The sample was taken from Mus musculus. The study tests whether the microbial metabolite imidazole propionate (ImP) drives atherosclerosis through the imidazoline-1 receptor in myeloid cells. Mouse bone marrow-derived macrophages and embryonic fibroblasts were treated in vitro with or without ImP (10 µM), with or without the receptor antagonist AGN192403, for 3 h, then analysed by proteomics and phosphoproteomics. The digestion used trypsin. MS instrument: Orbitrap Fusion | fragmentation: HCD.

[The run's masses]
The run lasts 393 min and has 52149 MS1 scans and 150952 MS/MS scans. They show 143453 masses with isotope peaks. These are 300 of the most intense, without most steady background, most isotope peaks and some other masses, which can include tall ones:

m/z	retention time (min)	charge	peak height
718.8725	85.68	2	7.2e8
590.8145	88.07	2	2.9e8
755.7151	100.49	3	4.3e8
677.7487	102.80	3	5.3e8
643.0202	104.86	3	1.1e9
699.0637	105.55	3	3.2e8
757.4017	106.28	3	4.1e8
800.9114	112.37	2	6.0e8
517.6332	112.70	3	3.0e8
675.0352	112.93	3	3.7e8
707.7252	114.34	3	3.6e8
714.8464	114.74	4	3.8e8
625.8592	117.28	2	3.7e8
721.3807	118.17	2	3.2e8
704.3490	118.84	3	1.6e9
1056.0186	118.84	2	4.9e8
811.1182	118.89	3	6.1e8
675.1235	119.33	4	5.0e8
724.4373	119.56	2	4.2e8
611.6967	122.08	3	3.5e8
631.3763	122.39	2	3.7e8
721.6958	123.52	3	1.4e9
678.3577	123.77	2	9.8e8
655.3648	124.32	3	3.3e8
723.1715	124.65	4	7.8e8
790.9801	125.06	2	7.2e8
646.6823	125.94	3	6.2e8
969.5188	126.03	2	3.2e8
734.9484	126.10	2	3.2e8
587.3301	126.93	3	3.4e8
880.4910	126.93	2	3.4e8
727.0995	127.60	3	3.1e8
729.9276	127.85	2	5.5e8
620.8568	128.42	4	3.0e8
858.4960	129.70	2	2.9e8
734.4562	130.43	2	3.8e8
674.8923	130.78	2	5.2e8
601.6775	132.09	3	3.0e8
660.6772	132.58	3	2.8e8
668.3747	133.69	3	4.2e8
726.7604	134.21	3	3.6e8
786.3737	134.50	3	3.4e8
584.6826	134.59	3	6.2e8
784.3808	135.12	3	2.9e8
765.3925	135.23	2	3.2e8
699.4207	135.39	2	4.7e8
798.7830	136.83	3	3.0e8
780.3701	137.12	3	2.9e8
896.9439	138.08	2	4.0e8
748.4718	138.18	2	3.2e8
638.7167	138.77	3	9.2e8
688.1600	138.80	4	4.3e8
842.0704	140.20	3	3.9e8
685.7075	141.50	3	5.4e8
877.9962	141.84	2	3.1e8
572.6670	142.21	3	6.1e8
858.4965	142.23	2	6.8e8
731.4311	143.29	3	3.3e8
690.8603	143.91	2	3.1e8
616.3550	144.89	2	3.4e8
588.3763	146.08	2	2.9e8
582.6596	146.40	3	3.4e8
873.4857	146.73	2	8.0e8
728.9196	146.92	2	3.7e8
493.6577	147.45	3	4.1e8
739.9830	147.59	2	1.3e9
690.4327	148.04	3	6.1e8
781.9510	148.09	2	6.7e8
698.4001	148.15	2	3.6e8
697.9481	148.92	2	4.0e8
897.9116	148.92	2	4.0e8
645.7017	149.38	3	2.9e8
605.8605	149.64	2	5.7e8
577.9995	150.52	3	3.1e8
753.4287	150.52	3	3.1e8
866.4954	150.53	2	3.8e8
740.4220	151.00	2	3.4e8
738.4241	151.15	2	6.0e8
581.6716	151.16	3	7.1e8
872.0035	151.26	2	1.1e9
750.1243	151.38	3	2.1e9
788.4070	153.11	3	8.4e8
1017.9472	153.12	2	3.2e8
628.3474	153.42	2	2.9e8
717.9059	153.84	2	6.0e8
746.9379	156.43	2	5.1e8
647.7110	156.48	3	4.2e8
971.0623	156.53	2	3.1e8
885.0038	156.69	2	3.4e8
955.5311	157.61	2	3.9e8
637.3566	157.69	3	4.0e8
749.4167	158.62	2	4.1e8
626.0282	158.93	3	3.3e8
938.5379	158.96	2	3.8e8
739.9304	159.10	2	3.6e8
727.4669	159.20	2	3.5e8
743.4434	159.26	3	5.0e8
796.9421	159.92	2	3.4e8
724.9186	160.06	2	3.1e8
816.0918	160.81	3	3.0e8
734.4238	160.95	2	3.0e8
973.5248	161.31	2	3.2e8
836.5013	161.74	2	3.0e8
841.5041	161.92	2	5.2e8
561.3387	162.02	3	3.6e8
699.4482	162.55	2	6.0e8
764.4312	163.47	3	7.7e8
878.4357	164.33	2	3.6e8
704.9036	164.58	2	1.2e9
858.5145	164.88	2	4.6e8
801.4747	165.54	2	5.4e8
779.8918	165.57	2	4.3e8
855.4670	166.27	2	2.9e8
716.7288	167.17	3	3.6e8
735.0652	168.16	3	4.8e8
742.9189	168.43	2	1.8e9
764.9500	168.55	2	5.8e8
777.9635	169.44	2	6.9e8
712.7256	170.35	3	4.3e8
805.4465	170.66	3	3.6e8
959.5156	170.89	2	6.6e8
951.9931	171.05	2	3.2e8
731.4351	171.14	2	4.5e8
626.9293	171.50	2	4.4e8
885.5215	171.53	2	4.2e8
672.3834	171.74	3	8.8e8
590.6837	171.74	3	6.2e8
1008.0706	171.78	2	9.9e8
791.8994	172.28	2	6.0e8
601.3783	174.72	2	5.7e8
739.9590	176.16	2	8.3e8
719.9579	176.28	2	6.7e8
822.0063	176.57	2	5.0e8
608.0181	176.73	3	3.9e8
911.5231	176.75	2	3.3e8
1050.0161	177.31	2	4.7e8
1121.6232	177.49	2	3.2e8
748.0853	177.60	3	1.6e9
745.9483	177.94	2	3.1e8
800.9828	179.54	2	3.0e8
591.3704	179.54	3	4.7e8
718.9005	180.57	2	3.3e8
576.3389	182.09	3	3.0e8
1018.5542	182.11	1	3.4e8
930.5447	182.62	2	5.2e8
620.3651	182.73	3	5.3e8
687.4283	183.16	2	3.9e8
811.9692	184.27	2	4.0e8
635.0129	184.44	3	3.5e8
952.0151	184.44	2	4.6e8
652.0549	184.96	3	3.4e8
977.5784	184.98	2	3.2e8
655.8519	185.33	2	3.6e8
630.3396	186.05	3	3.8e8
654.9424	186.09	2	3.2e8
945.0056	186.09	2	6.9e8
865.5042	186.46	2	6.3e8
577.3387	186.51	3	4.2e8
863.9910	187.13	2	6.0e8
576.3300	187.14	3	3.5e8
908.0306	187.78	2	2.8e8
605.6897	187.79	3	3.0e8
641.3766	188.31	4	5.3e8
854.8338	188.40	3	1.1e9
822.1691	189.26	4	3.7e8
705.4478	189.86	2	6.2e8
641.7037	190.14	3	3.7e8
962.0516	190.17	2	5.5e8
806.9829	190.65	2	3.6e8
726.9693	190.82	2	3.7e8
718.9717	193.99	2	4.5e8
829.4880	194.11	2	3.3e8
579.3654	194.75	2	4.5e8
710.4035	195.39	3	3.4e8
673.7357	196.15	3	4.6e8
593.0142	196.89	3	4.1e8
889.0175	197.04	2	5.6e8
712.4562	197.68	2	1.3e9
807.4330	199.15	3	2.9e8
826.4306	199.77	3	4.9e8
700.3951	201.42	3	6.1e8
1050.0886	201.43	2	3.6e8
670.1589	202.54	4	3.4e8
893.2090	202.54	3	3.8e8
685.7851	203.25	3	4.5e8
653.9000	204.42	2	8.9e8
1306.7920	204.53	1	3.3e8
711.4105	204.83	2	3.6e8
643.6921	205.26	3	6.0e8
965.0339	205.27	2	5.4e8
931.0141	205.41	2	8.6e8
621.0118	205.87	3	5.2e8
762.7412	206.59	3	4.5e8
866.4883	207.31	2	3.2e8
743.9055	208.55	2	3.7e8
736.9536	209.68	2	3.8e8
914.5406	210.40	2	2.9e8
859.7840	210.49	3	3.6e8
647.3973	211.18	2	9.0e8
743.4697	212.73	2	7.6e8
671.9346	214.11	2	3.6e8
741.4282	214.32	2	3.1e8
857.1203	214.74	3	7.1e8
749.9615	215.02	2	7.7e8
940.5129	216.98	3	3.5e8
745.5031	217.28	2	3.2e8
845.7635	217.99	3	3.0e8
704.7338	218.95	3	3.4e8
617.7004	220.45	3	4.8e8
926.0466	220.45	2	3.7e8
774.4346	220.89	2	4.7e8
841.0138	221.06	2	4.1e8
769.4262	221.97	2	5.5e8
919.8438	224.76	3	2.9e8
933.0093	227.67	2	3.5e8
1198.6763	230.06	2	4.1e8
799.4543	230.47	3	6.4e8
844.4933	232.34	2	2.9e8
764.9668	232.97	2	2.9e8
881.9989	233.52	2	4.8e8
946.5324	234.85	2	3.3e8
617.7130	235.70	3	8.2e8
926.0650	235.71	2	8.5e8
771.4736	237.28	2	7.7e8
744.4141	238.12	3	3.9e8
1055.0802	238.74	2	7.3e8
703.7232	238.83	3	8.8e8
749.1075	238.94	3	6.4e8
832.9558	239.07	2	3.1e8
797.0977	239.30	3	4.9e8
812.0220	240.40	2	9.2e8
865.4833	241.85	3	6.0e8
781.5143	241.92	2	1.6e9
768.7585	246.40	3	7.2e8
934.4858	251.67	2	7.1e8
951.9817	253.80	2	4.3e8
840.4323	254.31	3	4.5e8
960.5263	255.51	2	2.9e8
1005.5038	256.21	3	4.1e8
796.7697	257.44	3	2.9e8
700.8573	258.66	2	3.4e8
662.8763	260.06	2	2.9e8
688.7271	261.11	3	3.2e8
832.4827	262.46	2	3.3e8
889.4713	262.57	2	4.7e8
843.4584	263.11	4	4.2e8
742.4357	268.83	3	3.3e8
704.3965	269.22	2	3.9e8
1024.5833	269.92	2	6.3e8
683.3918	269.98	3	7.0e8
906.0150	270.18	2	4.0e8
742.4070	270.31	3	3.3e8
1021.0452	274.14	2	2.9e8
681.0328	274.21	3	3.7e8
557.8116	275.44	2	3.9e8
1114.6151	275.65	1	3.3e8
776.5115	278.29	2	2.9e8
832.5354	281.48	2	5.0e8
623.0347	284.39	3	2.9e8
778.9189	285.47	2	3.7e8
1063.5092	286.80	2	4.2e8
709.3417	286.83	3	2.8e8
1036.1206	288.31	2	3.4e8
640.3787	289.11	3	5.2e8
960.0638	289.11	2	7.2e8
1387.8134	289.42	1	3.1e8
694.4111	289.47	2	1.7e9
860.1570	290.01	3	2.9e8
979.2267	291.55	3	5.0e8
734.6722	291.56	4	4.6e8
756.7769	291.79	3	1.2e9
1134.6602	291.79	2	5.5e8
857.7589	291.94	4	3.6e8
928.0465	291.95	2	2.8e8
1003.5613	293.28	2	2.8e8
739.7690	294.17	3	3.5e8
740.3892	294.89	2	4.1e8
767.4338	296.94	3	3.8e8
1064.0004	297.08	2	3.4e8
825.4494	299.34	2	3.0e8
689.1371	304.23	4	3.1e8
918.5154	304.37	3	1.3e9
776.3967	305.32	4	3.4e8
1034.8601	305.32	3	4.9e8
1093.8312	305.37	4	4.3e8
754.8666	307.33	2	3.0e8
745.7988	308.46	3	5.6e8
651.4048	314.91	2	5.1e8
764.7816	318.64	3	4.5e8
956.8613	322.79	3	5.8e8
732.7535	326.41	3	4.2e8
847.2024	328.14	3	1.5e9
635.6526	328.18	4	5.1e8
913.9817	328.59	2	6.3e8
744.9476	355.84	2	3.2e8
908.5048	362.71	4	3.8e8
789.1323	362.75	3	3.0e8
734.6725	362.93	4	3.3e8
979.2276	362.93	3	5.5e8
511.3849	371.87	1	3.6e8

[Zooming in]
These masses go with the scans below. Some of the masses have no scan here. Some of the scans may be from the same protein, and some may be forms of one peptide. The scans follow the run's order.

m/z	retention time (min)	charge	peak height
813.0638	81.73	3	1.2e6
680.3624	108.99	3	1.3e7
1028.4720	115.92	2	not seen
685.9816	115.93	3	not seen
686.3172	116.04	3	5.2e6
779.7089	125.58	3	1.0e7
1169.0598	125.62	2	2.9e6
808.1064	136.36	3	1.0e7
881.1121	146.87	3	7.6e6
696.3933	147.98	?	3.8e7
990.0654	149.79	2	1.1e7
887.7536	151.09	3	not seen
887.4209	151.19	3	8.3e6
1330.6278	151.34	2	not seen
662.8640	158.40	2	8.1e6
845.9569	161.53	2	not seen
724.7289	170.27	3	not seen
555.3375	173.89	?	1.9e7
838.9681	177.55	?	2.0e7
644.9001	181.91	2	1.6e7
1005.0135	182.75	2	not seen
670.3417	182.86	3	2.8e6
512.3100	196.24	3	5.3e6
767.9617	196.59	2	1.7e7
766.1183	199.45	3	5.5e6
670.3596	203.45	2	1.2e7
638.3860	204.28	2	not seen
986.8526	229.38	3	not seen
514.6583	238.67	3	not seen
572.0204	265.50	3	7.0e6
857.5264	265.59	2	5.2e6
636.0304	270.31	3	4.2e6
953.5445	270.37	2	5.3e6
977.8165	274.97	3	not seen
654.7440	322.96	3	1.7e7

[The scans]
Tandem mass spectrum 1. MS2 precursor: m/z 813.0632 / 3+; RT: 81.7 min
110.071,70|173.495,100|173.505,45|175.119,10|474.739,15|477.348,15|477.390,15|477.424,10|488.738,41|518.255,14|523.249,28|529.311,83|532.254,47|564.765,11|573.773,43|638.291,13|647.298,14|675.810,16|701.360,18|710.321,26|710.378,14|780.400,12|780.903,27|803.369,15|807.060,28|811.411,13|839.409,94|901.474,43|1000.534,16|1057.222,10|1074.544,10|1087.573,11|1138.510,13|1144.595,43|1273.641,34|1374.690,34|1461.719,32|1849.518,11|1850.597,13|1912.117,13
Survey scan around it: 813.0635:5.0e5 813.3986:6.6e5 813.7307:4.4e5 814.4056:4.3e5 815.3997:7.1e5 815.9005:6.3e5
Matches:
#1 [TMTpro]-SSSGSEHSTEGSVSLGDGPLSR (99%)
Source protein: La-related protein 4 (Larp4, Q8BWW4)
Peak assignments: {"immonium H": 110.071, "y1": 175.119, "b7 2+": 488.738, "b8-H2O 2+": 523.249, "y5": 529.311, "b8 2+": 532.254, "b9-H2O 2+": 573.773, "b10-H2O 2+": 638.291, "b10 2+": 647.298, "b11 2+": 675.810, "y7": 701.360, "b12-H2O 2+": 710.321, "b14-H2O 2+": 803.369, "p-H2O 3+": 807.060, "a6": 811.411, "b6": 839.409, "y9": 901.474, "y10": 1000.534, "y11": 1087.573, "y12": 1144.595, "y13": 1273.641, "y14": 1374.690, "y15": 1461.719}

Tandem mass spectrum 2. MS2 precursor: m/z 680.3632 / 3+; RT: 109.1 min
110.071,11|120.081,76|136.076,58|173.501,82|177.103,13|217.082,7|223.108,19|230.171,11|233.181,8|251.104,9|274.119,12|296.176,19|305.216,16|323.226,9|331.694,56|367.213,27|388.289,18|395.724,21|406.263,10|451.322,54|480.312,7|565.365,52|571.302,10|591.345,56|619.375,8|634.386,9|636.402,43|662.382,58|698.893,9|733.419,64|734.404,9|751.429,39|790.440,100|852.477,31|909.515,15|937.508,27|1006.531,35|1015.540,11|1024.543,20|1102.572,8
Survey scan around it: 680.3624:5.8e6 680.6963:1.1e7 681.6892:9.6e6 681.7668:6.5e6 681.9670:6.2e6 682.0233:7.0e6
Matches:
#1 [TMTpro]-TGQAAGFSYTDANK[TMTpro] (99%)
Source protein: Cytochrome c, somatic (Cycs, P62897)
Peak assignments: {"immonium F": 120.081, "immonium Y": 136.076, "TD internal": 217.082, "SY-CO internal": 223.108, "SY internal": 251.104, "whole tag": 305.216, "y4-H2O 2+": 367.213, "b1": 406.263, "y1": 451.322, "y2": 565.365, "b3": 591.345, "y3-NH3": 619.375, "a4": 634.386, "y3": 636.402, "b4": 662.382, "b5": 733.419, "y4-NH3": 734.404, "y4": 751.429, "b6": 790.440, "y5": 852.477, "a7": 909.515, "b7": 937.508, "b8-H2O": 1006.531, "y6": 1015.540, "b8": 1024.543, "y7": 1102.572}

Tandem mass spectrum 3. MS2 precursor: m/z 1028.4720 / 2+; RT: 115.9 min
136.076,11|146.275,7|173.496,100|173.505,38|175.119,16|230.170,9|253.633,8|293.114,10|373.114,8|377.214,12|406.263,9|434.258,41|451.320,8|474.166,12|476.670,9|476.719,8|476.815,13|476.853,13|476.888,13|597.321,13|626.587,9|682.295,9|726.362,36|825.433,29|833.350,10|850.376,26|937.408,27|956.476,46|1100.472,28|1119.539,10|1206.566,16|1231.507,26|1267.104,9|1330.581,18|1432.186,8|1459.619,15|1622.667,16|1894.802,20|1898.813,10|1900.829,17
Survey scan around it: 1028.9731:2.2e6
Matches:
#1 [TMTpro]-EYEVMYSPSC[Carbamidomethyl]ETTR (99%)
Source protein: La-related protein 4 (Larp4, Q8BWW4)
Peak assignments: {"immonium Y": 136.076, "y1": 175.119, "YE internal": 293.114, "y3": 377.214, "a1": 406.263, "b1": 434.258, "PSC[Carbamidomethyl]E internal": 474.166, "b2": 597.321, "b3": 726.362, "b4": 825.433, "y7-NH3": 833.350, "y7": 850.376, "y8": 937.408, "b5": 956.476, "y9": 1100.472, "b6": 1119.539, "b7": 1206.566, "y10": 1231.507, "y11": 1330.581, "y12": 1459.619, "y13": 1622.667}

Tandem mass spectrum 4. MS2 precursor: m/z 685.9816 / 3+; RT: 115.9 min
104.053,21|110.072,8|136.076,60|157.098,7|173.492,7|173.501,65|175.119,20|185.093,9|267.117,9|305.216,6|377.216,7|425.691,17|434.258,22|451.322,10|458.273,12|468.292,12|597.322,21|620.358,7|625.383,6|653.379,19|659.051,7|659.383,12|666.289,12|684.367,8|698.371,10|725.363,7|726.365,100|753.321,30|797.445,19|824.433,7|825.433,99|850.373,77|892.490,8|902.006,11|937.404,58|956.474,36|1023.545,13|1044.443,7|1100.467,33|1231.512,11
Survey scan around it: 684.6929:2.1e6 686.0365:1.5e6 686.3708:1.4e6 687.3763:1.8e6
Same neutral mass as scan 3, in a different charge state and at about the same time. Shared peaks include that scan's b4, b5, y1, y3, y7, y8, y9 and y10.
Matches:
#1 [TMTpro]-EYEVMYSPSC[Carbamidomethyl]ETTR (99%)
Source protein: La-related protein 4 (Larp4, Q8BWW4)
Peak assignments: {"immonium M": 104.053, "immonium Y": 136.076, "SP-CO internal": 157.098, "y1": 175.119, "SP internal": 185.093, "whole tag": 305.216, "y3": 377.216, "y7 2+": 425.691, "b1": 434.258, "b2": 597.322, "y5": 666.289, "a3": 698.371, "b3": 726.365, "y6": 753.321, "b4": 825.433, "y7": 850.373, "y8": 937.404, "b5": 956.474, "y9": 1100.467, "y10": 1231.512}

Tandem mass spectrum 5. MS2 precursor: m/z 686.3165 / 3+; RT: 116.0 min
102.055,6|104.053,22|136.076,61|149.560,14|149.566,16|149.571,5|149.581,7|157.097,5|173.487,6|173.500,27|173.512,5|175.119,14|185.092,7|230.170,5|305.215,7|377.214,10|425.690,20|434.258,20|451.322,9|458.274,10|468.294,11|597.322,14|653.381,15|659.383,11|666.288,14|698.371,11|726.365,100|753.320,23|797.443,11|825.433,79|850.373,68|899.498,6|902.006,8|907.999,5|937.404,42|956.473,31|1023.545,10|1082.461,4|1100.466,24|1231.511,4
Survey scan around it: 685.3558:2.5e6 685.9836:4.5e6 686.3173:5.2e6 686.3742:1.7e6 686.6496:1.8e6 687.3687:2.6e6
Matches:
#1 [TMTpro]-EYEVMYSPSC[Carbamidomethyl]ETTR at M+1 (99%)
Source protein: La-related protein 4 (Larp4, Q8BWW4)
Peak assignments: {"immonium E": 102.055, "immonium M": 104.053, "immonium Y": 136.076, "SP-CO internal": 157.097, "y1": 175.119, "SP internal": 185.092, "whole tag": 305.215, "y3": 377.214, "y7 2+": 425.690, "b1": 434.258, "b2": 597.322, "y5": 666.288, "a3": 698.371, "b3": 726.365, "y6": 753.320, "a4": 797.443, "b4": 825.433, "y7": 850.373, "y8": 937.404, "b5": 956.473, "y9-H2O": 1082.461, "y9": 1100.466, "y10": 1231.511}

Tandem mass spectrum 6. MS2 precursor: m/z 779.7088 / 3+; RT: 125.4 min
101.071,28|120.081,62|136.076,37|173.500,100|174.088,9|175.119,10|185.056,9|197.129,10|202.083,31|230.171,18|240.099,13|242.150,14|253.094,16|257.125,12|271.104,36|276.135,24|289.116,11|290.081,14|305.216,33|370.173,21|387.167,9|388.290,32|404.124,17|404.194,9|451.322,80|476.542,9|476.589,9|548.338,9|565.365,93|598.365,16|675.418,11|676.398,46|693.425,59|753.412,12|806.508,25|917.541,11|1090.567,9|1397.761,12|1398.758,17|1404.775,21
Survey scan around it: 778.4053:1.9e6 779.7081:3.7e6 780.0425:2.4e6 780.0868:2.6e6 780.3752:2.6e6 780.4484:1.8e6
Matches:
#1 NSSVC[Carbamidomethyl]ENSSYFQQLQNK[TMTpro] (90%)
Source protein: 7-methylguanosine phosphate-specific 5'-nucleotidase (Nt5c3b, Q3UFY7)
Peak assignments: {"immonium Q": 101.071, "immonium F": 120.081, "immonium Y": 136.076, "a2": 174.088, "b2-NH3": 185.056, "b2": 202.083, "QL internal": 242.150, "QQ internal": 257.125, "b3-H2O": 271.104, "FQ internal": 276.135, "b3": 289.116, "C[Carbamidomethyl]E internal": 290.081, "whole tag": 305.216, "b4-H2O": 370.173, "C[Carbamidomethyl]EN internal": 404.124, "FQQ internal": 404.194, "y1": 451.322, "y2-NH3": 548.338, "y2": 565.365, "y3-H2O": 675.418, "y3-NH3": 676.398, "y3": 693.425, "y4": 806.508, "y5-NH3": 917.541}

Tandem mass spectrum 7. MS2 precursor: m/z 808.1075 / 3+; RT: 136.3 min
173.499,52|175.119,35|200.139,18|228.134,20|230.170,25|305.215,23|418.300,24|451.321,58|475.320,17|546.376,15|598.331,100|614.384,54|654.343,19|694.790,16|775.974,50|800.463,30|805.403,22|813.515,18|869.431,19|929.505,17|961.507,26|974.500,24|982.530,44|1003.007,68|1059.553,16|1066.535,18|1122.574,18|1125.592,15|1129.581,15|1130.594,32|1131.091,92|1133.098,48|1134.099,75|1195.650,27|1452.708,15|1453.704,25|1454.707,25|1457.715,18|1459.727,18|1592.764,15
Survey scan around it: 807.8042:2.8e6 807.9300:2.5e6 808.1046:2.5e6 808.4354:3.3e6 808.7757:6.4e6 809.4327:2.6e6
Matches:
#1 [TMTpro]-LGPLGAP[Oxidation]GEDGRP[Oxidation]GPP[Oxidation]GSIGIR (35%)
Source protein: Collagen alpha-2(V) chain (Col5a2, Q3U962), if the peptide is right
Peak assignments: {"y1": 175.119, "whole tag": 305.215, "b1": 418.300, "b2": 475.320, "y12 2+": 598.331, "y16 2+": 805.403, "b6": 813.515, "y18 2+": 869.431, "y20 2+": 974.500, "y10": 982.530, "y21 2+": 1003.007, "b20-NH3 2+": 1059.553, "y12": 1195.650, "y16-NH3": 1592.764}

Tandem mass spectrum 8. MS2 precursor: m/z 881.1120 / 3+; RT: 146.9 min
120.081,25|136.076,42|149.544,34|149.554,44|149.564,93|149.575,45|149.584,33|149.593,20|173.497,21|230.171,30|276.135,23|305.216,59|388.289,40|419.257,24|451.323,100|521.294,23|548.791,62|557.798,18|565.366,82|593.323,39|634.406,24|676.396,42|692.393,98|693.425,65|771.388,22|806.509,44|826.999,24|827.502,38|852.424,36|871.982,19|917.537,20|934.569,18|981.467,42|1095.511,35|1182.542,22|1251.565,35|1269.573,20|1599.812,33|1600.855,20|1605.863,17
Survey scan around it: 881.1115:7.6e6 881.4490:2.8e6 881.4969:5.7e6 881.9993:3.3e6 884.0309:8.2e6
Relative to scan 6, this peptide measures about 304.21 Da heavier. The peaks in common include that scan's y1, y2, y3 and y4. Shifted by that mass: that scan's b3 to 593.323.
Matches:
#1 [TMTpro]-NSSVC[Carbamidomethyl]ENSSYFQQLQNK[TMTpro] (99%)
Source protein: 7-methylguanosine phosphate-specific 5'-nucleotidase (Nt5c3b, Q3UFY7)
Peak assignments: {"immonium F": 120.081, "immonium Y": 136.076, "FQ internal": 276.135, "whole tag": 305.216, "b1": 419.257, "y1": 451.323, "y2": 565.366, "b3": 593.323, "y3-NH3": 676.396, "b4": 692.393, "y3": 693.425, "y4": 806.509, "b5": 852.424, "y5-NH3": 917.537, "y5": 934.569, "b6": 981.467, "b7": 1095.511, "b8": 1182.542, "b9-H2O": 1251.565, "b9": 1269.573}

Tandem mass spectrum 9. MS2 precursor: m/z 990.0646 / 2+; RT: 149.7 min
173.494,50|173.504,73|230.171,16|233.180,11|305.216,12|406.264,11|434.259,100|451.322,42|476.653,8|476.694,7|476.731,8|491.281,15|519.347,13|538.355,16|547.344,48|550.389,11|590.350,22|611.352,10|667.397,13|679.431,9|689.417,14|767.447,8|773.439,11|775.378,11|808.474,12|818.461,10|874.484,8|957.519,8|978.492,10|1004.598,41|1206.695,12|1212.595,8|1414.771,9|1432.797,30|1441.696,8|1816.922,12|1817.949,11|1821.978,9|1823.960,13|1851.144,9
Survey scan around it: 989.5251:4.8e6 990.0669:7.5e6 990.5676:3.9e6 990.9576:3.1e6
Matches:
#1 [TMTpro]-EIPETTPVEEVK[TMTpro] (99%)
Source protein: La-related protein 4 (Larp4, Q8BWW4)
Peak assignments: {"whole tag": 305.216, "a1": 406.264, "b1": 434.259, "y1": 451.322, "a2": 519.347, "b2": 547.344, "y2": 550.389, "y3": 679.431, "b4": 773.439, "y4": 808.474, "b5": 874.484, "b6-H2O": 957.519, "y6": 1004.598, "y8": 1206.695, "y10-H2O": 1414.771, "y10": 1432.797}

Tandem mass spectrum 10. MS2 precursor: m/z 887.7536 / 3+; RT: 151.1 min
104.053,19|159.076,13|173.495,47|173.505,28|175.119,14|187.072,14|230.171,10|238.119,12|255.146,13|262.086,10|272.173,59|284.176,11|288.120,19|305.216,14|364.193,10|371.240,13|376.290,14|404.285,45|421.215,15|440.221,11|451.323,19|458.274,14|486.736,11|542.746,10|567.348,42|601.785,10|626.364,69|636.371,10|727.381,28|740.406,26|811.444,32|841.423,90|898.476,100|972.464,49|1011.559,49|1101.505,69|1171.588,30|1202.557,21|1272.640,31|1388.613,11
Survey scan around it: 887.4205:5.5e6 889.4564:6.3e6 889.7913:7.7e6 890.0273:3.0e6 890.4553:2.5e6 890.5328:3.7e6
Matches:
#1 [TMTpro]-VYC[Carbamidomethyl]NMETGETC[Carbamidomethyl]ISANPASVPR at M+1 (99%)
Source protein: Collagen alpha-2(V) chain (Col5a2, Q3U962)
Peak assignments: {"immonium M": 104.053, "TG internal": 159.076, "y1": 175.119, "GE internal": 187.072, "y2-NH3": 255.146, "TC[Carbamidomethyl] internal": 262.086, "y2": 272.173, "ETG internal": 288.120, "whole tag": 305.216, "y3": 371.240, "a1": 376.290, "b1": 404.285, "y4": 458.274, "b2": 567.348, "y6": 626.364, "b3": 727.381, "y7": 740.406, "y8": 811.444, "b4": 841.423, "y9": 898.476, "b5": 972.464, "y10": 1011.559, "b6": 1101.505, "y11": 1171.588, "b7": 1202.557, "y12": 1272.640, "b9": 1388.613}

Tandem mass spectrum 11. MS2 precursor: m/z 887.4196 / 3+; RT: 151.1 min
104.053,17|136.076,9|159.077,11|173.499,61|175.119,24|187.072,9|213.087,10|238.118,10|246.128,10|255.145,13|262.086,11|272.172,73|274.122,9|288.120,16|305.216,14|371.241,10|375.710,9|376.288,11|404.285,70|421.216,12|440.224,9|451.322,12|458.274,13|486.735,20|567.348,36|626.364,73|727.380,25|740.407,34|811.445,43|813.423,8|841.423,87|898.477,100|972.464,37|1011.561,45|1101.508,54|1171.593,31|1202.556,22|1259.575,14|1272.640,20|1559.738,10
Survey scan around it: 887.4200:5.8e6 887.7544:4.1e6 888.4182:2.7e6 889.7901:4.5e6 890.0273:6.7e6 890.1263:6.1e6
Matches:
#1 [TMTpro]-VYC[Carbamidomethyl]NMETGETC[Carbamidomethyl]ISANPASVPR (99%)
Source protein: Collagen alpha-2(V) chain (Col5a2, Q3U962)
Peak assignments: {"immonium M": 104.053, "immonium Y": 136.076, "TG internal": 159.077, "y1": 175.119, "GE internal": 187.072, "C[Carbamidomethyl]I-CO internal": 246.128, "y2-NH3": 255.145, "TC[Carbamidomethyl] internal": 262.086, "y2": 272.172, "C[Carbamidomethyl]I internal": 274.122, "ETG internal": 288.120, "whole tag": 305.216, "y3": 371.241, "a1": 376.288, "b1": 404.285, "y4": 458.274, "b2": 567.348, "y6": 626.364, "b3": 727.380, "y7": 740.407, "y8": 811.445, "a4": 813.423, "b4": 841.423, "y9": 898.477, "b5": 972.464, "y10": 1011.561, "b6": 1101.508, "y11": 1171.593, "b7": 1202.556, "b8": 1259.575, "y12": 1272.640}

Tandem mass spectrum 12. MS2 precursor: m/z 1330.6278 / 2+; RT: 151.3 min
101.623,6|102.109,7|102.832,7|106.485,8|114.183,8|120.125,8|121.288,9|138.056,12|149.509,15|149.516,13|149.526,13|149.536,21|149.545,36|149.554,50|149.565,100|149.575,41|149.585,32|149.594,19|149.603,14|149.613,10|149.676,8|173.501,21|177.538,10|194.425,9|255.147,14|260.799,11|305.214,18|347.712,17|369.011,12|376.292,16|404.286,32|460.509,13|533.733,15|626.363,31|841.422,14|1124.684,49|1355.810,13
The same neutral mass as scan 11, at another charge and at about the same time. The peaks in common include that scan's b1, b4 and y6.
Matches:
#1 [TMTpro]-VYC[Carbamidomethyl]NMETGETC[Carbamidomethyl]ISANPASVPR (60%)
Source protein: Collagen alpha-2(V) chain (Col5a2, Q3U962), if the peptide is right
Peak assignments: {"y2-NH3": 255.147, "whole tag": 305.214, "a1": 376.292, "b1": 404.286, "y6": 626.363, "b4": 841.422}

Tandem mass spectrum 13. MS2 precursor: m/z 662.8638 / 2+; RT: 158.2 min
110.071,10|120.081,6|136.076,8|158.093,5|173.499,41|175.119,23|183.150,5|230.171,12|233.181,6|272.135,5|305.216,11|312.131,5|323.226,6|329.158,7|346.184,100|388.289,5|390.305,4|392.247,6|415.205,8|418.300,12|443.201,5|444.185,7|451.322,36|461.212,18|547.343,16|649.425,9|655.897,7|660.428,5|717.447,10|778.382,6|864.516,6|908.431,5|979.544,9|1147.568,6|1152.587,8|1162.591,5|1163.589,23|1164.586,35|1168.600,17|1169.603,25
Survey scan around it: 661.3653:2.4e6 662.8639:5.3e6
Matches:
#1 [TMTpro]-LEIGFN[Deamidated]GNR (99%)
Source protein: Transmembrane 9 superfamily member 3 (Tm9sf3, Q9ET30)
Peak assignments: {"immonium F": 120.081, "y1-NH3": 158.093, "y1": 175.119, "y2-NH3": 272.135, "whole tag": 305.216, "y3-NH3": 329.158, "y3": 346.184, "a1": 390.305, "b1": 418.300, "y4-H2O": 443.201, "y4-NH3": 444.185, "y4": 461.212, "b2": 547.343, "b3": 660.428, "b4": 717.447, "y7": 778.382, "b5": 864.516, "b6": 979.544}

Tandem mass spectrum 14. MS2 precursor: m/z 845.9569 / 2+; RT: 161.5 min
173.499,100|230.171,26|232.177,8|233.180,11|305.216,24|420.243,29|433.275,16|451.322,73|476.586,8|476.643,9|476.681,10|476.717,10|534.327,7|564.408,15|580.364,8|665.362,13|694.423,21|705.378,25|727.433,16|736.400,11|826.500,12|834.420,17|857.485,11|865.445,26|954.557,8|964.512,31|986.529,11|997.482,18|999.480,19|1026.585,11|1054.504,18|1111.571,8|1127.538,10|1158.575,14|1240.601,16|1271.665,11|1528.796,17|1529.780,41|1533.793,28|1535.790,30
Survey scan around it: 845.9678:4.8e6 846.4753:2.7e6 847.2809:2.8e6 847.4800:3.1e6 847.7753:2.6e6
Matches:
#1 [TMTpro]-DLGDEYGWK[TMTpro] (90%)
Source protein: Transmembrane 9 superfamily member 3 (Tm9sf3, Q9ET30)
Peak assignments: {"whole tag": 305.216, "b1": 420.243, "y1": 451.322, "y3": 694.423, "b4": 705.378, "b5": 834.420, "y4": 857.485, "y5": 986.529, "b6": 997.482, "b7": 1054.504, "y7": 1158.575, "y8": 1271.665}
Another precursor seems to contribute: [TMTpro]-QTMAEVFEK[TMTpro] (2+, m/z 845.97): y2 580.364, b3 665.362, y3 727.433, b4 736.400, y4 826.500, b5 865.445, b6 964.512, y6 1026.585

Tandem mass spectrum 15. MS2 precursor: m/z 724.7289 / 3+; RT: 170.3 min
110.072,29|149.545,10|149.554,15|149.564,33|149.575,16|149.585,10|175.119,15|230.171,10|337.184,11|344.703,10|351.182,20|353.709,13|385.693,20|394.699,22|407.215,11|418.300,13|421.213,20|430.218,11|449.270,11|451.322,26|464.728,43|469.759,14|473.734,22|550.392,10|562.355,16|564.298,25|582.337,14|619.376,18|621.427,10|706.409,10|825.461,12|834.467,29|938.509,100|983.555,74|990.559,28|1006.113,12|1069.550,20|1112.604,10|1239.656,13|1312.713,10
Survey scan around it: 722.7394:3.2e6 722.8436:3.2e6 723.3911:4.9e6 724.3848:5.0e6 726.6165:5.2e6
Matches:
#1 [TMTpro]-SGLGSQVGLMP[Oxidation]GSVGPVGPR (95%)
Source protein: Collagen alpha-2(V) chain (Col5a2, Q3U962)
Peak assignments: {"y1": 175.119, "b2": 449.270, "y10 2+": 469.759, "b3": 562.355, "y6": 582.337, "b4": 619.376, "b5": 706.409, "y9": 825.461, "b6": 834.467, "y10": 938.509, "b8": 990.559, "y11": 1069.550, "y13": 1239.656}
Another precursor seems to contribute: [TMTpro]-GSDHSASLEPGELAELVR (3+, m/z 724.38): b3 564.298, y9 983.555, y10 1112.604, y12 1312.713

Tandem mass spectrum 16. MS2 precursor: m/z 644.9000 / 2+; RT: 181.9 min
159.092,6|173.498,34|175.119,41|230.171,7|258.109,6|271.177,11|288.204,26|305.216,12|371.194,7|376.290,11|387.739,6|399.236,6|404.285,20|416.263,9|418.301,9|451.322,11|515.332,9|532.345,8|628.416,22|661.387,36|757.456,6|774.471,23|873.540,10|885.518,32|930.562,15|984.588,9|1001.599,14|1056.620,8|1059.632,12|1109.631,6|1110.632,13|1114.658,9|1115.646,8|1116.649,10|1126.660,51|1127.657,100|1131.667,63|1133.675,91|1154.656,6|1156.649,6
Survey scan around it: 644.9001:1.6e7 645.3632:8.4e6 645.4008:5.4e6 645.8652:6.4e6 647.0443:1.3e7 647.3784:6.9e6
Matches:
#1 [TMTpro]-VQEIVGALR (99%)
Source protein: 7-methylguanosine phosphate-specific 5'-nucleotidase (Nt5c3b, Q3UFY7)
Peak assignments: {"y1": 175.119, "y2-NH3": 271.177, "y2": 288.204, "whole tag": 305.216, "QEI internal": 371.194, "a1": 376.290, "y4-NH3": 399.236, "b1": 404.285, "y4": 416.263, "y5": 515.332, "b2": 532.345, "y6": 628.416, "b3": 661.387, "y7": 757.456, "b4": 774.471, "b5": 873.540, "y8": 885.518, "b6": 930.562, "b7": 1001.599}

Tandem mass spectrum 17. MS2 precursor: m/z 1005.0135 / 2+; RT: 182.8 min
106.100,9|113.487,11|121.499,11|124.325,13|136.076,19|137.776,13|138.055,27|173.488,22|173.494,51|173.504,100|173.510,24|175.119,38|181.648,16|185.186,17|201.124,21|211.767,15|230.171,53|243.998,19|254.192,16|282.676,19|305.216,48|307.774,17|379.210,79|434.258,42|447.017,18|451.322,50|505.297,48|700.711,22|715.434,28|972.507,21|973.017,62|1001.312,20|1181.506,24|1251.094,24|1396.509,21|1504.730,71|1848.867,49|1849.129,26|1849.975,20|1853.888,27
Matches:
#1 [TMTpro]-EAPILQMEQNGDFGR (90%)
Source protein: La-related protein 4 (Larp4, Q8BWW4)
Peak assignments: {"y1": 175.119, "whole tag": 305.216, "y3": 379.210, "b1": 434.258, "b2": 505.297, "b4": 715.434, "y10": 1181.506, "y13": 1504.730}

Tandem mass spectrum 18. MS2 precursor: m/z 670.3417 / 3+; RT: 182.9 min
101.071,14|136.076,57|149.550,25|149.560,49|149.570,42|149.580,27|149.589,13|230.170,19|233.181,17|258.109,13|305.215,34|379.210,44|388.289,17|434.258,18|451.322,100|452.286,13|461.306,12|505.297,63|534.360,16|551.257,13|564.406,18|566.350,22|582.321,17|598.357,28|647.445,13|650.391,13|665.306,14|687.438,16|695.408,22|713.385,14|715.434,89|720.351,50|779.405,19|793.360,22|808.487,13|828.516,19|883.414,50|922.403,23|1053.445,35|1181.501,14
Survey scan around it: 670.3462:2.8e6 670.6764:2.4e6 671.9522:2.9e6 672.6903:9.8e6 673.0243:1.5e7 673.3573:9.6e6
Same neutral mass as scan 17, in a different charge state and at about the same time. Shared peaks include that scan's b1, b2, b4, y3 and y10.
Matches:
#1 [TMTpro]-EAPILQMEQNGDFGR (99%)
Source protein: La-related protein 4 (Larp4, Q8BWW4)
Peak assignments: {"immonium Q": 101.071, "whole tag": 305.215, "y3": 379.210, "b1": 434.258, "PILQ internal": 452.286, "b2": 505.297, "y5": 551.257, "y6": 665.306, "a4": 687.438, "b4": 715.434, "y7": 793.360, "b5": 828.516, "y8": 922.403, "y9": 1053.445, "y10": 1181.501}

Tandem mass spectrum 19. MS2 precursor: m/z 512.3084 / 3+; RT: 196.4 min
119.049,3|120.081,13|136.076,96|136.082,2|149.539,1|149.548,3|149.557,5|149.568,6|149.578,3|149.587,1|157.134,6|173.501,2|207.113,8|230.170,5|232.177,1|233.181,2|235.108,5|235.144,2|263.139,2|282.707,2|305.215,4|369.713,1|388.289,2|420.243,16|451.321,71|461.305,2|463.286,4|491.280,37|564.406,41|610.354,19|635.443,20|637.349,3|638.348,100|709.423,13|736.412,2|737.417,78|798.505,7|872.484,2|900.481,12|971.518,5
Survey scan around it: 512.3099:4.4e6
Matches:
#1 [TMTpro]-DAFVYAIK[TMTpro] (99%)
Source protein: Transmembrane 9 superfamily member 3 (Tm9sf3, Q9ET30)
Peak assignments: {"immonium F": 120.081, "immonium Y": 136.076, "YA-CO internal": 207.113, "YA internal": 235.108, "VY-CO internal": 235.144, "VY internal": 263.139, "y2 2+": 282.707, "whole tag": 305.215, "b1": 420.243, "y1": 451.321, "a2": 463.286, "b2": 491.280, "y2": 564.406, "a3": 610.354, "y3": 635.443, "b3": 638.348, "a4": 709.423, "b4": 737.417, "y4": 798.505, "a5": 872.484, "b5": 900.481, "b6": 971.518}

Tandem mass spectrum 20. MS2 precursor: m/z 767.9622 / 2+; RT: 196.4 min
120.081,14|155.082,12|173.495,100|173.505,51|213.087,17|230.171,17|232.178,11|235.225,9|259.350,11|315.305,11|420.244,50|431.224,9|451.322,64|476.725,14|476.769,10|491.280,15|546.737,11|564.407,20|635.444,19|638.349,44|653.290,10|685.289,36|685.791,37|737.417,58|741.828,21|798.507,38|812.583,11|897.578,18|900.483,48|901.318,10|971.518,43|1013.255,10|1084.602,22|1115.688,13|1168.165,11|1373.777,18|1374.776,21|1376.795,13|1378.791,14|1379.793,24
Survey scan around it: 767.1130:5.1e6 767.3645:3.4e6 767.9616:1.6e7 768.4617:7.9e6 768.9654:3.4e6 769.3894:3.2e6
Same neutral mass as scan 19, at another charge and at about the same time. The peaks in common include that scan's b3, b4, b5, b6, y1, y2, y3 and y4.
Matches:
#1 [TMTpro]-DAFVYAIK[TMTpro] (99%)
Source protein: Transmembrane 9 superfamily member 3 (Tm9sf3, Q9ET30)
Peak assignments: {"immonium F": 120.081, "b1": 420.244, "y1": 451.322, "b2": 491.280, "y2": 564.407, "y3": 635.444, "b3": 638.349, "b4": 737.417, "y4": 798.507, "y5": 897.578, "b5": 900.483, "b6": 971.518, "b7": 1084.602, "y7": 1115.688}

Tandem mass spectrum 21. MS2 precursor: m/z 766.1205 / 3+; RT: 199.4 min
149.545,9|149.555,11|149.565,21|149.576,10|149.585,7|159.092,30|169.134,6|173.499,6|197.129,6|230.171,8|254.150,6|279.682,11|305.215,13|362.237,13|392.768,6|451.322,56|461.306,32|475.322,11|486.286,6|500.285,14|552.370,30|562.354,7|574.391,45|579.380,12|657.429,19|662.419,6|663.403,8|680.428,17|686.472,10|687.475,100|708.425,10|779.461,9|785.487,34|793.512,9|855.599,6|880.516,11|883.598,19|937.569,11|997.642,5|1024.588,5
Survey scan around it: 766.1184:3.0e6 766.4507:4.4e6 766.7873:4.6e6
Matches:
#1 [TMTpro]-GLVLPVGGSSTSGSLQTK[TMTpro] (99%)
Source protein: Mediator of RNA polymerase II transcription subunit 25 (Med25, Q8VCB2)
Peak assignments: {"PV-CO internal": 169.134, "PV internal": 197.129, "PVG internal": 254.150, "whole tag": 305.215, "b1": 362.237, "y1": 451.322, "b2": 475.322, "y2": 552.370, "b3": 574.391, "y3-H2O": 662.419, "y3-NH3": 663.403, "y3": 680.428, "b4": 687.475, "y4": 793.512, "a6": 855.599, "b6": 883.598, "y6": 937.569, "b8": 997.642}
Another precursor seems to contribute: [TMTpro]-GVPVQWADGSLTAEQK[TMTpro] (3+, m/z 765.43): b2 461.306, y2 579.380, b4 657.429, y3 708.425, y4 779.461, b5 785.487

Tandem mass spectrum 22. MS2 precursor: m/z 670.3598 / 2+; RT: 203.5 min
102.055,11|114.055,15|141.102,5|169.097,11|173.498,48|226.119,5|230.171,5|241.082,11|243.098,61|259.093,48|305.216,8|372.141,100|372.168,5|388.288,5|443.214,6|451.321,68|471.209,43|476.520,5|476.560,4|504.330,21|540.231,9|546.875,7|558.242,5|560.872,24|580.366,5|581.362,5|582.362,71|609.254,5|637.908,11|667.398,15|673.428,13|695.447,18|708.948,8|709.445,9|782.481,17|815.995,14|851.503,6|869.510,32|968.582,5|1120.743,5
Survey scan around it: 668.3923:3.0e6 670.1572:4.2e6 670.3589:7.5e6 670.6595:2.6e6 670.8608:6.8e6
Matches:
#1 [Acetyl]-AEEVSSLMK[TMTpro] (99%)
Source protein: 7-methylguanosine phosphate-specific 5'-nucleotidase (Nt5c3b, Q3UFY7)
Peak assignments: {"immonium E": 102.055, "b1": 114.055, "EE-H2O internal": 241.082, "b2": 243.098, "EE internal": 259.093, "whole tag": 305.216, "b3": 372.141, "a4": 443.214, "y1": 451.321, "b4": 471.209, "b5-H2O": 540.231, "b5": 558.242, "y2": 582.362, "y3": 695.447, "y4": 782.481, "y5-H2O": 851.503, "y5": 869.510, "y6": 968.582}

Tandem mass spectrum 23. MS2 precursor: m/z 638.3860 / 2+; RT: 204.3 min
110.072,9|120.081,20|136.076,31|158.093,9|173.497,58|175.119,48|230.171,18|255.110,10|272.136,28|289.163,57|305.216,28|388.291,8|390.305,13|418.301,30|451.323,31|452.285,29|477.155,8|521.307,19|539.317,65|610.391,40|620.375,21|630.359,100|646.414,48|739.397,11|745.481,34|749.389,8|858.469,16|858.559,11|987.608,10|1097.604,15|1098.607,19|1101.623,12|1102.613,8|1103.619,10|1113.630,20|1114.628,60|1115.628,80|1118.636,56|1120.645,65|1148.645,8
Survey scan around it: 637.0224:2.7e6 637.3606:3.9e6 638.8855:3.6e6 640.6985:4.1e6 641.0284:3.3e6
Matches:
#1 [TMTpro]-LIDVLENR (99%)
Source protein: Probable ATP-dependent RNA helicase DDX23 (Ddx23, D3Z0M9)
Peak assignments: {"y1-NH3": 158.093, "y1": 175.119, "y2-NH3": 272.136, "y2": 289.163, "whole tag": 305.216, "a1": 390.305, "b1": 418.301, "y5": 630.359, "b3": 646.414, "b4": 745.481, "y7": 858.469, "b5": 858.559, "b6": 987.608}

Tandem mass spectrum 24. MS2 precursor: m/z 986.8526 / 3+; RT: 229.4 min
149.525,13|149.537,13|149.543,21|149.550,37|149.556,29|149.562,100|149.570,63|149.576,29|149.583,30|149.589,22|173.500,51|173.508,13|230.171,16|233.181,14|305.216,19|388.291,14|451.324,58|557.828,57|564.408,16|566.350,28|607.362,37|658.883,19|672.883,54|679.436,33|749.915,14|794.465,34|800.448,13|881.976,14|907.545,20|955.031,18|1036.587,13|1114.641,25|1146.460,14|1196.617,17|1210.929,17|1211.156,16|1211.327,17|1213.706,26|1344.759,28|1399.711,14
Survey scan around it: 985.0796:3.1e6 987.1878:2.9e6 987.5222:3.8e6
Matches:
#1 [TMTpro]-FK[TMTpro]DDVMPGTYC[Carbamidomethyl]EIDLDK[TMTpro] (99%)
Source protein: Transmembrane 9 superfamily member 3 (Tm9sf3, Q9ET30)
Peak assignments: {"whole tag": 305.216, "y1": 451.324, "b4 2+": 557.828, "y2": 566.350, "b5 2+": 607.362, "b6 2+": 672.883, "y3": 679.436, "b8 2+": 749.915, "y4": 794.465, "b9 2+": 800.448, "b10 2+": 881.976, "y5": 907.545, "y6": 1036.587, "b4": 1114.641, "y7": 1196.617, "b5": 1213.706, "b6": 1344.759}

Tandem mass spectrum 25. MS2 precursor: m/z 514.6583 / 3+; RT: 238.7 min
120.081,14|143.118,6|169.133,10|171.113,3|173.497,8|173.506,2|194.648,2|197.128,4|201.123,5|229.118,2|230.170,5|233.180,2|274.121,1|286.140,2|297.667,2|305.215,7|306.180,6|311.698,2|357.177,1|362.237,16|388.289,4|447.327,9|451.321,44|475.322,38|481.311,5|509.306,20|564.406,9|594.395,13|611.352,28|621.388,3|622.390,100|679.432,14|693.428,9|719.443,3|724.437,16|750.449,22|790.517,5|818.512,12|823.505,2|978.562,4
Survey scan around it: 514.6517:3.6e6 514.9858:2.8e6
Matches:
#1 [TMTpro]-GFIAGIDLK[TMTpro] (99%)
Source protein: Probable ATP-dependent RNA helicase DDX23 (Ddx23, D3Z0M9)
Peak assignments: {"immonium F": 120.081, "GI-CO internal": 143.118, "GI internal": 171.113, "ID-CO internal": 201.123, "ID internal": 229.118, "GID internal": 286.140, "whole tag": 305.215, "AGID internal": 357.177, "b1": 362.237, "y1": 451.321, "a2": 481.311, "b2": 509.306, "y2": 564.406, "a3": 594.395, "b3": 622.390, "y3": 679.432, "b4": 693.428, "b5": 750.449, "b7": 978.562}
Another precursor seems to contribute: [TMTpro]-GIFPVLC[Carbamidomethyl]K[TMTpro] (3+, m/z 514.65): b2 475.322, y2 611.352, b4 719.443, y3 724.437, b5 818.512, y4 823.505

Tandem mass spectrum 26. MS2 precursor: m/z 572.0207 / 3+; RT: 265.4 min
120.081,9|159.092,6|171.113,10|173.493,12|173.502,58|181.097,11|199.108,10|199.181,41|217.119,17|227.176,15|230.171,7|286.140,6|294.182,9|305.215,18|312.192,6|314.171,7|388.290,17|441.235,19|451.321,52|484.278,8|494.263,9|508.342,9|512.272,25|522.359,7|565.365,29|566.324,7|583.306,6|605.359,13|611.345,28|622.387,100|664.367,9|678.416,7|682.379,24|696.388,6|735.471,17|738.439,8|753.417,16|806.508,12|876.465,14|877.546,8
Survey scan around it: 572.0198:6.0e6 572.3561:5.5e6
Matches:
#1 ILPTLEAVAALGNK[TMTpro] (99%)
Source protein: Interleukin enhancer-binding factor 2 (Ilf2, Q9CXY6)
Peak assignments: {"AV internal": 171.113, "PT-H2O internal": 181.097, "PT internal": 199.108, "a2": 199.181, "b2": 227.176, "LPT-H2O internal": 294.182, "whole tag": 305.215, "LPT internal": 312.192, "LEA internal": 314.171, "PTLE internal": 441.235, "y1": 451.321, "PTLEA internal": 512.272, "y2": 565.365, "y3-NH3": 605.359, "PTLEAV internal": 611.345, "y3": 622.387, "y4": 735.471, "b7": 738.439, "y5": 806.508, "y6": 877.546}

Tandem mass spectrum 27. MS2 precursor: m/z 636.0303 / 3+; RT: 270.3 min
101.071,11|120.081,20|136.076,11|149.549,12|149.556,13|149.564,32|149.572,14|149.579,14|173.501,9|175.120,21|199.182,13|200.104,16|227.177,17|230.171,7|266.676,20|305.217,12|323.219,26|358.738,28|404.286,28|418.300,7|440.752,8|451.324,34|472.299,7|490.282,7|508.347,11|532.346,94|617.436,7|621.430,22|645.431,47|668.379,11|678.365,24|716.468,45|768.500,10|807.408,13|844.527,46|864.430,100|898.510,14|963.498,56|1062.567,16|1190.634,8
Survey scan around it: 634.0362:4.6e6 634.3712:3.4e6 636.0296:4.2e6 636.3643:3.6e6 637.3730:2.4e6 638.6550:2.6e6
Matches:
#1 [TMTpro]-VQIAQVVGESTAMLR (99%)
Source protein: 7-methylguanosine phosphate-specific 5'-nucleotidase (Nt5c3b, Q3UFY7)
Peak assignments: {"immonium Q": 101.071, "y1": 175.120, "AQ internal": 200.104, "whole tag": 305.217, "b1": 404.286, "y4": 490.282, "b2": 532.346, "a3": 617.436, "b3": 645.431, "y6": 678.365, "b4": 716.468, "y7": 807.408, "b5": 844.527, "y8": 864.430, "y9": 963.498, "y10": 1062.567, "y11": 1190.634}

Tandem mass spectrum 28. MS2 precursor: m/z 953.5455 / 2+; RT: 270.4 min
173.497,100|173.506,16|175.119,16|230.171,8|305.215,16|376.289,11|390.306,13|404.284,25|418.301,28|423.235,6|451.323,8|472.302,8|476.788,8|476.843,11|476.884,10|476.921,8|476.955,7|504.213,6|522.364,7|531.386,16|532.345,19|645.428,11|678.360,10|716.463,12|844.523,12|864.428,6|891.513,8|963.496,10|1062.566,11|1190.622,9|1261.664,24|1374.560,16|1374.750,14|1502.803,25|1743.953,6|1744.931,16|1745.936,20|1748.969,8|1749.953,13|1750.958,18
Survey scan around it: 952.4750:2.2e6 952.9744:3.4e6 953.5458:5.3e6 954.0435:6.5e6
Same neutral mass as scan 27, at another charge and at about the same time. Recurring here: scan 27's b4, b5, y1, y6, y8, y9, y10 and y11.
Matches:
#1 [TMTpro]-VQIAQVVGESTAMLR (99%)
Source protein: 7-methylguanosine phosphate-specific 5'-nucleotidase (Nt5c3b, Q3UFY7)
Peak assignments: {"y1": 175.119, "whole tag": 305.215, "a1": 376.289, "b1": 404.284, "b2": 532.345, "b3": 645.428, "y6": 678.360, "b4": 716.463, "b5": 844.523, "y8": 864.428, "y9": 963.496, "y10": 1062.566, "y11": 1190.622, "y12": 1261.664, "y13": 1374.750, "y14": 1502.803}

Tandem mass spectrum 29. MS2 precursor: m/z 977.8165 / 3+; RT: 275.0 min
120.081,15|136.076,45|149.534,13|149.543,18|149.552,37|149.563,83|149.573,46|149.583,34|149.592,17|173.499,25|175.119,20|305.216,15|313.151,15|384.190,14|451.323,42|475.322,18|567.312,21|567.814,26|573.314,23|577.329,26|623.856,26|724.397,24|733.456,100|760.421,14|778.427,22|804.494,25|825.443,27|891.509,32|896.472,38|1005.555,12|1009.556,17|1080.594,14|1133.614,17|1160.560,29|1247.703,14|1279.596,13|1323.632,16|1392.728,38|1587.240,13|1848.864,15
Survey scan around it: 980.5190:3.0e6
Matches:
#1 [TMTpro]-GSQFTYGDYQSPNTAITQMTFLR at M+1 (90%)
Source protein: Collagen alpha-2(V) chain (Col5a2, Q3U962)
Peak assignments: {"immonium F": 120.081, "immonium Y": 136.076, "y1": 175.119, "whole tag": 305.216, "QSP internal": 313.151, "PNTA internal": 384.190, "b3": 577.329, "b4": 724.397, "b5": 825.443, "y7": 896.472, "y8": 1009.556, "y9": 1080.594, "b8": 1160.560, "b9": 1323.632, "y12": 1392.728}

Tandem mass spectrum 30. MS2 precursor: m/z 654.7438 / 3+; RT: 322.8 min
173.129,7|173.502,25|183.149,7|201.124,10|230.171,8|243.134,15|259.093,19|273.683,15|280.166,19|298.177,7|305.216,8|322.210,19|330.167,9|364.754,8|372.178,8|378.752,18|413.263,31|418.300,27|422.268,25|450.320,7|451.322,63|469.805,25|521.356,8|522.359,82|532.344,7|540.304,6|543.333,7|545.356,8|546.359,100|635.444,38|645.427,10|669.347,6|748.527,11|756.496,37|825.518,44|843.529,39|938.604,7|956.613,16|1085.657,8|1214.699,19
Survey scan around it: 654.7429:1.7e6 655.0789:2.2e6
Matches:
#1 [TMTpro]-IQPLSLEELLAK[TMTpro] (99%)
Source protein: Probable ATP-dependent RNA helicase DDX23 (Ddx23, D3Z0M9)
Peak assignments: {"LS-CO internal": 173.129, "LS internal": 201.124, "LE internal": 243.134, "EE internal": 259.093, "PLS-H2O internal": 280.166, "PLS internal": 298.177, "whole tag": 305.216, "SLE internal": 330.167, "LEE internal": 372.178, "b1": 418.300, "y1": 451.322, "y2": 522.359, "PLSLE internal": 540.304, "b2": 546.359, "y3": 635.444, "PLSLEE internal": 669.347, "y4": 748.527, "b4": 756.496, "b5-H2O": 825.518, "b5": 843.529, "b6-H2O": 938.604, "b6": 956.613, "b7": 1085.657, "b8": 1214.699}

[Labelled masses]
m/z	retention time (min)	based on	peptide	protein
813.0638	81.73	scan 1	[TMTpro]-SSSGSEHSTEGSVSLGDGPLSR	Larp4
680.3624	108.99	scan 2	[TMTpro]-TGQAAGFSYTDANK[TMTpro]	Cycs
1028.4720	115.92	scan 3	[TMTpro]-EYEVMYSPSC[Carbamidomethyl]ETTR	Larp4
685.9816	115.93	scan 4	[TMTpro]-EYEVMYSPSC[Carbamidomethyl]ETTR	Larp4
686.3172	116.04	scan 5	[TMTpro]-EYEVMYSPSC[Carbamidomethyl]ETTR at M+1	Larp4
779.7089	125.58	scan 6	NSSVC[Carbamidomethyl]ENSSYFQQLQNK[TMTpro]	Nt5c3b
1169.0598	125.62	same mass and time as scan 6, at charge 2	NSSVC[Carbamidomethyl]ENSSYFQQLQNK[TMTpro]	Nt5c3b
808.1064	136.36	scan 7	[TMTpro]-LGPLGAP[Oxidation]GEDGRP[Oxidation]GPP[Oxidation]GSIGIR (only a guess)	Col5a2, if the peptide is right
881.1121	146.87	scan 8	[TMTpro]-NSSVC[Carbamidomethyl]ENSSYFQQLQNK[TMTpro]	Nt5c3b
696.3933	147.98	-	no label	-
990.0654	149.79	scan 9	[TMTpro]-EIPETTPVEEVK[TMTpro]	Larp4
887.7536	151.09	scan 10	[TMTpro]-VYC[Carbamidomethyl]NMETGETC[Carbamidomethyl]ISANPASVPR at M+1	Col5a2
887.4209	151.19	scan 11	[TMTpro]-VYC[Carbamidomethyl]NMETGETC[Carbamidomethyl]ISANPASVPR	Col5a2
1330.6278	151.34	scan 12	[TMTpro]-VYC[Carbamidomethyl]NMETGETC[Carbamidomethyl]ISANPASVPR (uncertain)	Col5a2, if the peptide is right
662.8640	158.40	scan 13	[TMTpro]-LEIGFN[Deamidated]GNR	Tm9sf3
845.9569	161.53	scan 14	[TMTpro]-DLGDEYGWK[TMTpro]	Tm9sf3
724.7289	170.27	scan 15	[TMTpro]-SGLGSQVGLMP[Oxidation]GSVGPVGPR	Col5a2
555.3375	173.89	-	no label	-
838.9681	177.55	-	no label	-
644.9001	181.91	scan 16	[TMTpro]-VQEIVGALR	Nt5c3b
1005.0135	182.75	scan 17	[TMTpro]-EAPILQMEQNGDFGR	Larp4
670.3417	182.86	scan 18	[TMTpro]-EAPILQMEQNGDFGR	Larp4
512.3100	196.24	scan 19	[TMTpro]-DAFVYAIK[TMTpro]	Tm9sf3
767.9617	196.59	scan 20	[TMTpro]-DAFVYAIK[TMTpro]	Tm9sf3
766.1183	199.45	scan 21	[TMTpro]-GLVLPVGGSSTSGSLQTK[TMTpro]	Med25
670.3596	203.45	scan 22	[Acetyl]-AEEVSSLMK[TMTpro]	Nt5c3b
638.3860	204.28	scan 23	[TMTpro]-LIDVLENR	Ddx23
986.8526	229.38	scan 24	[TMTpro]-FK[TMTpro]DDVMPGTYC[Carbamidomethyl]EIDLDK[TMTpro]	Tm9sf3
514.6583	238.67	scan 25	[TMTpro]-GFIAGIDLK[TMTpro]	Ddx23
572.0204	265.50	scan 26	ILPTLEAVAALGNK[TMTpro]	Ilf2
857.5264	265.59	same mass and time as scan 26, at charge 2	ILPTLEAVAALGNK[TMTpro]	Ilf2
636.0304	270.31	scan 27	[TMTpro]-VQIAQVVGESTAMLR	Nt5c3b
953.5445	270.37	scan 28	[TMTpro]-VQIAQVVGESTAMLR	Nt5c3b
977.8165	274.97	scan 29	[TMTpro]-GSQFTYGDYQSPNTAITQMTFLR at M+1	Col5a2
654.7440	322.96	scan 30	[TMTpro]-IQPLSLEELLAK[TMTpro]	Ddx23

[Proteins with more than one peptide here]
- Scans 1, 3, 4, 5, 9, 17 and 18: 4 peptides of La-related protein 4 (Larp4, Q8BWW4). These scans cover residues 63-76, 201-212, 376-397 and 424-438 of its 719 residues.
- Scans 6, 8, 16, 22, 27 and 28: 4 peptides of 7-methylguanosine phosphate-specific 5'-nucleotidase (Nt5c3b, Q3UFY7). These scans cover residues 2-10, 21-29, 121-135 and 206-222 of its 300 residues.
- Scans 10, 11, 15 and 29: 3 peptides of Collagen alpha-2(V) chain (Col5a2, Q3U962). These scans cover residues 200-219, 1324-1344 and 1367-1389 of its 1497 residues. Scans 7 and 12 may belong here too.
- Scans 13, 14, 19, 20 and 24: 4 peptides of Transmembrane 9 superfamily member 3 (Tm9sf3, Q9ET30). These scans cover residues 96-112, 116-123, 159-167 and 265-273 of its 587 residues.
- Scans 23, 25 and 30: 3 peptides of Probable ATP-dependent RNA helicase DDX23 (Ddx23, D3Z0M9). These scans cover residues 138-149, 301-309 and 528-535 of its 819 residues.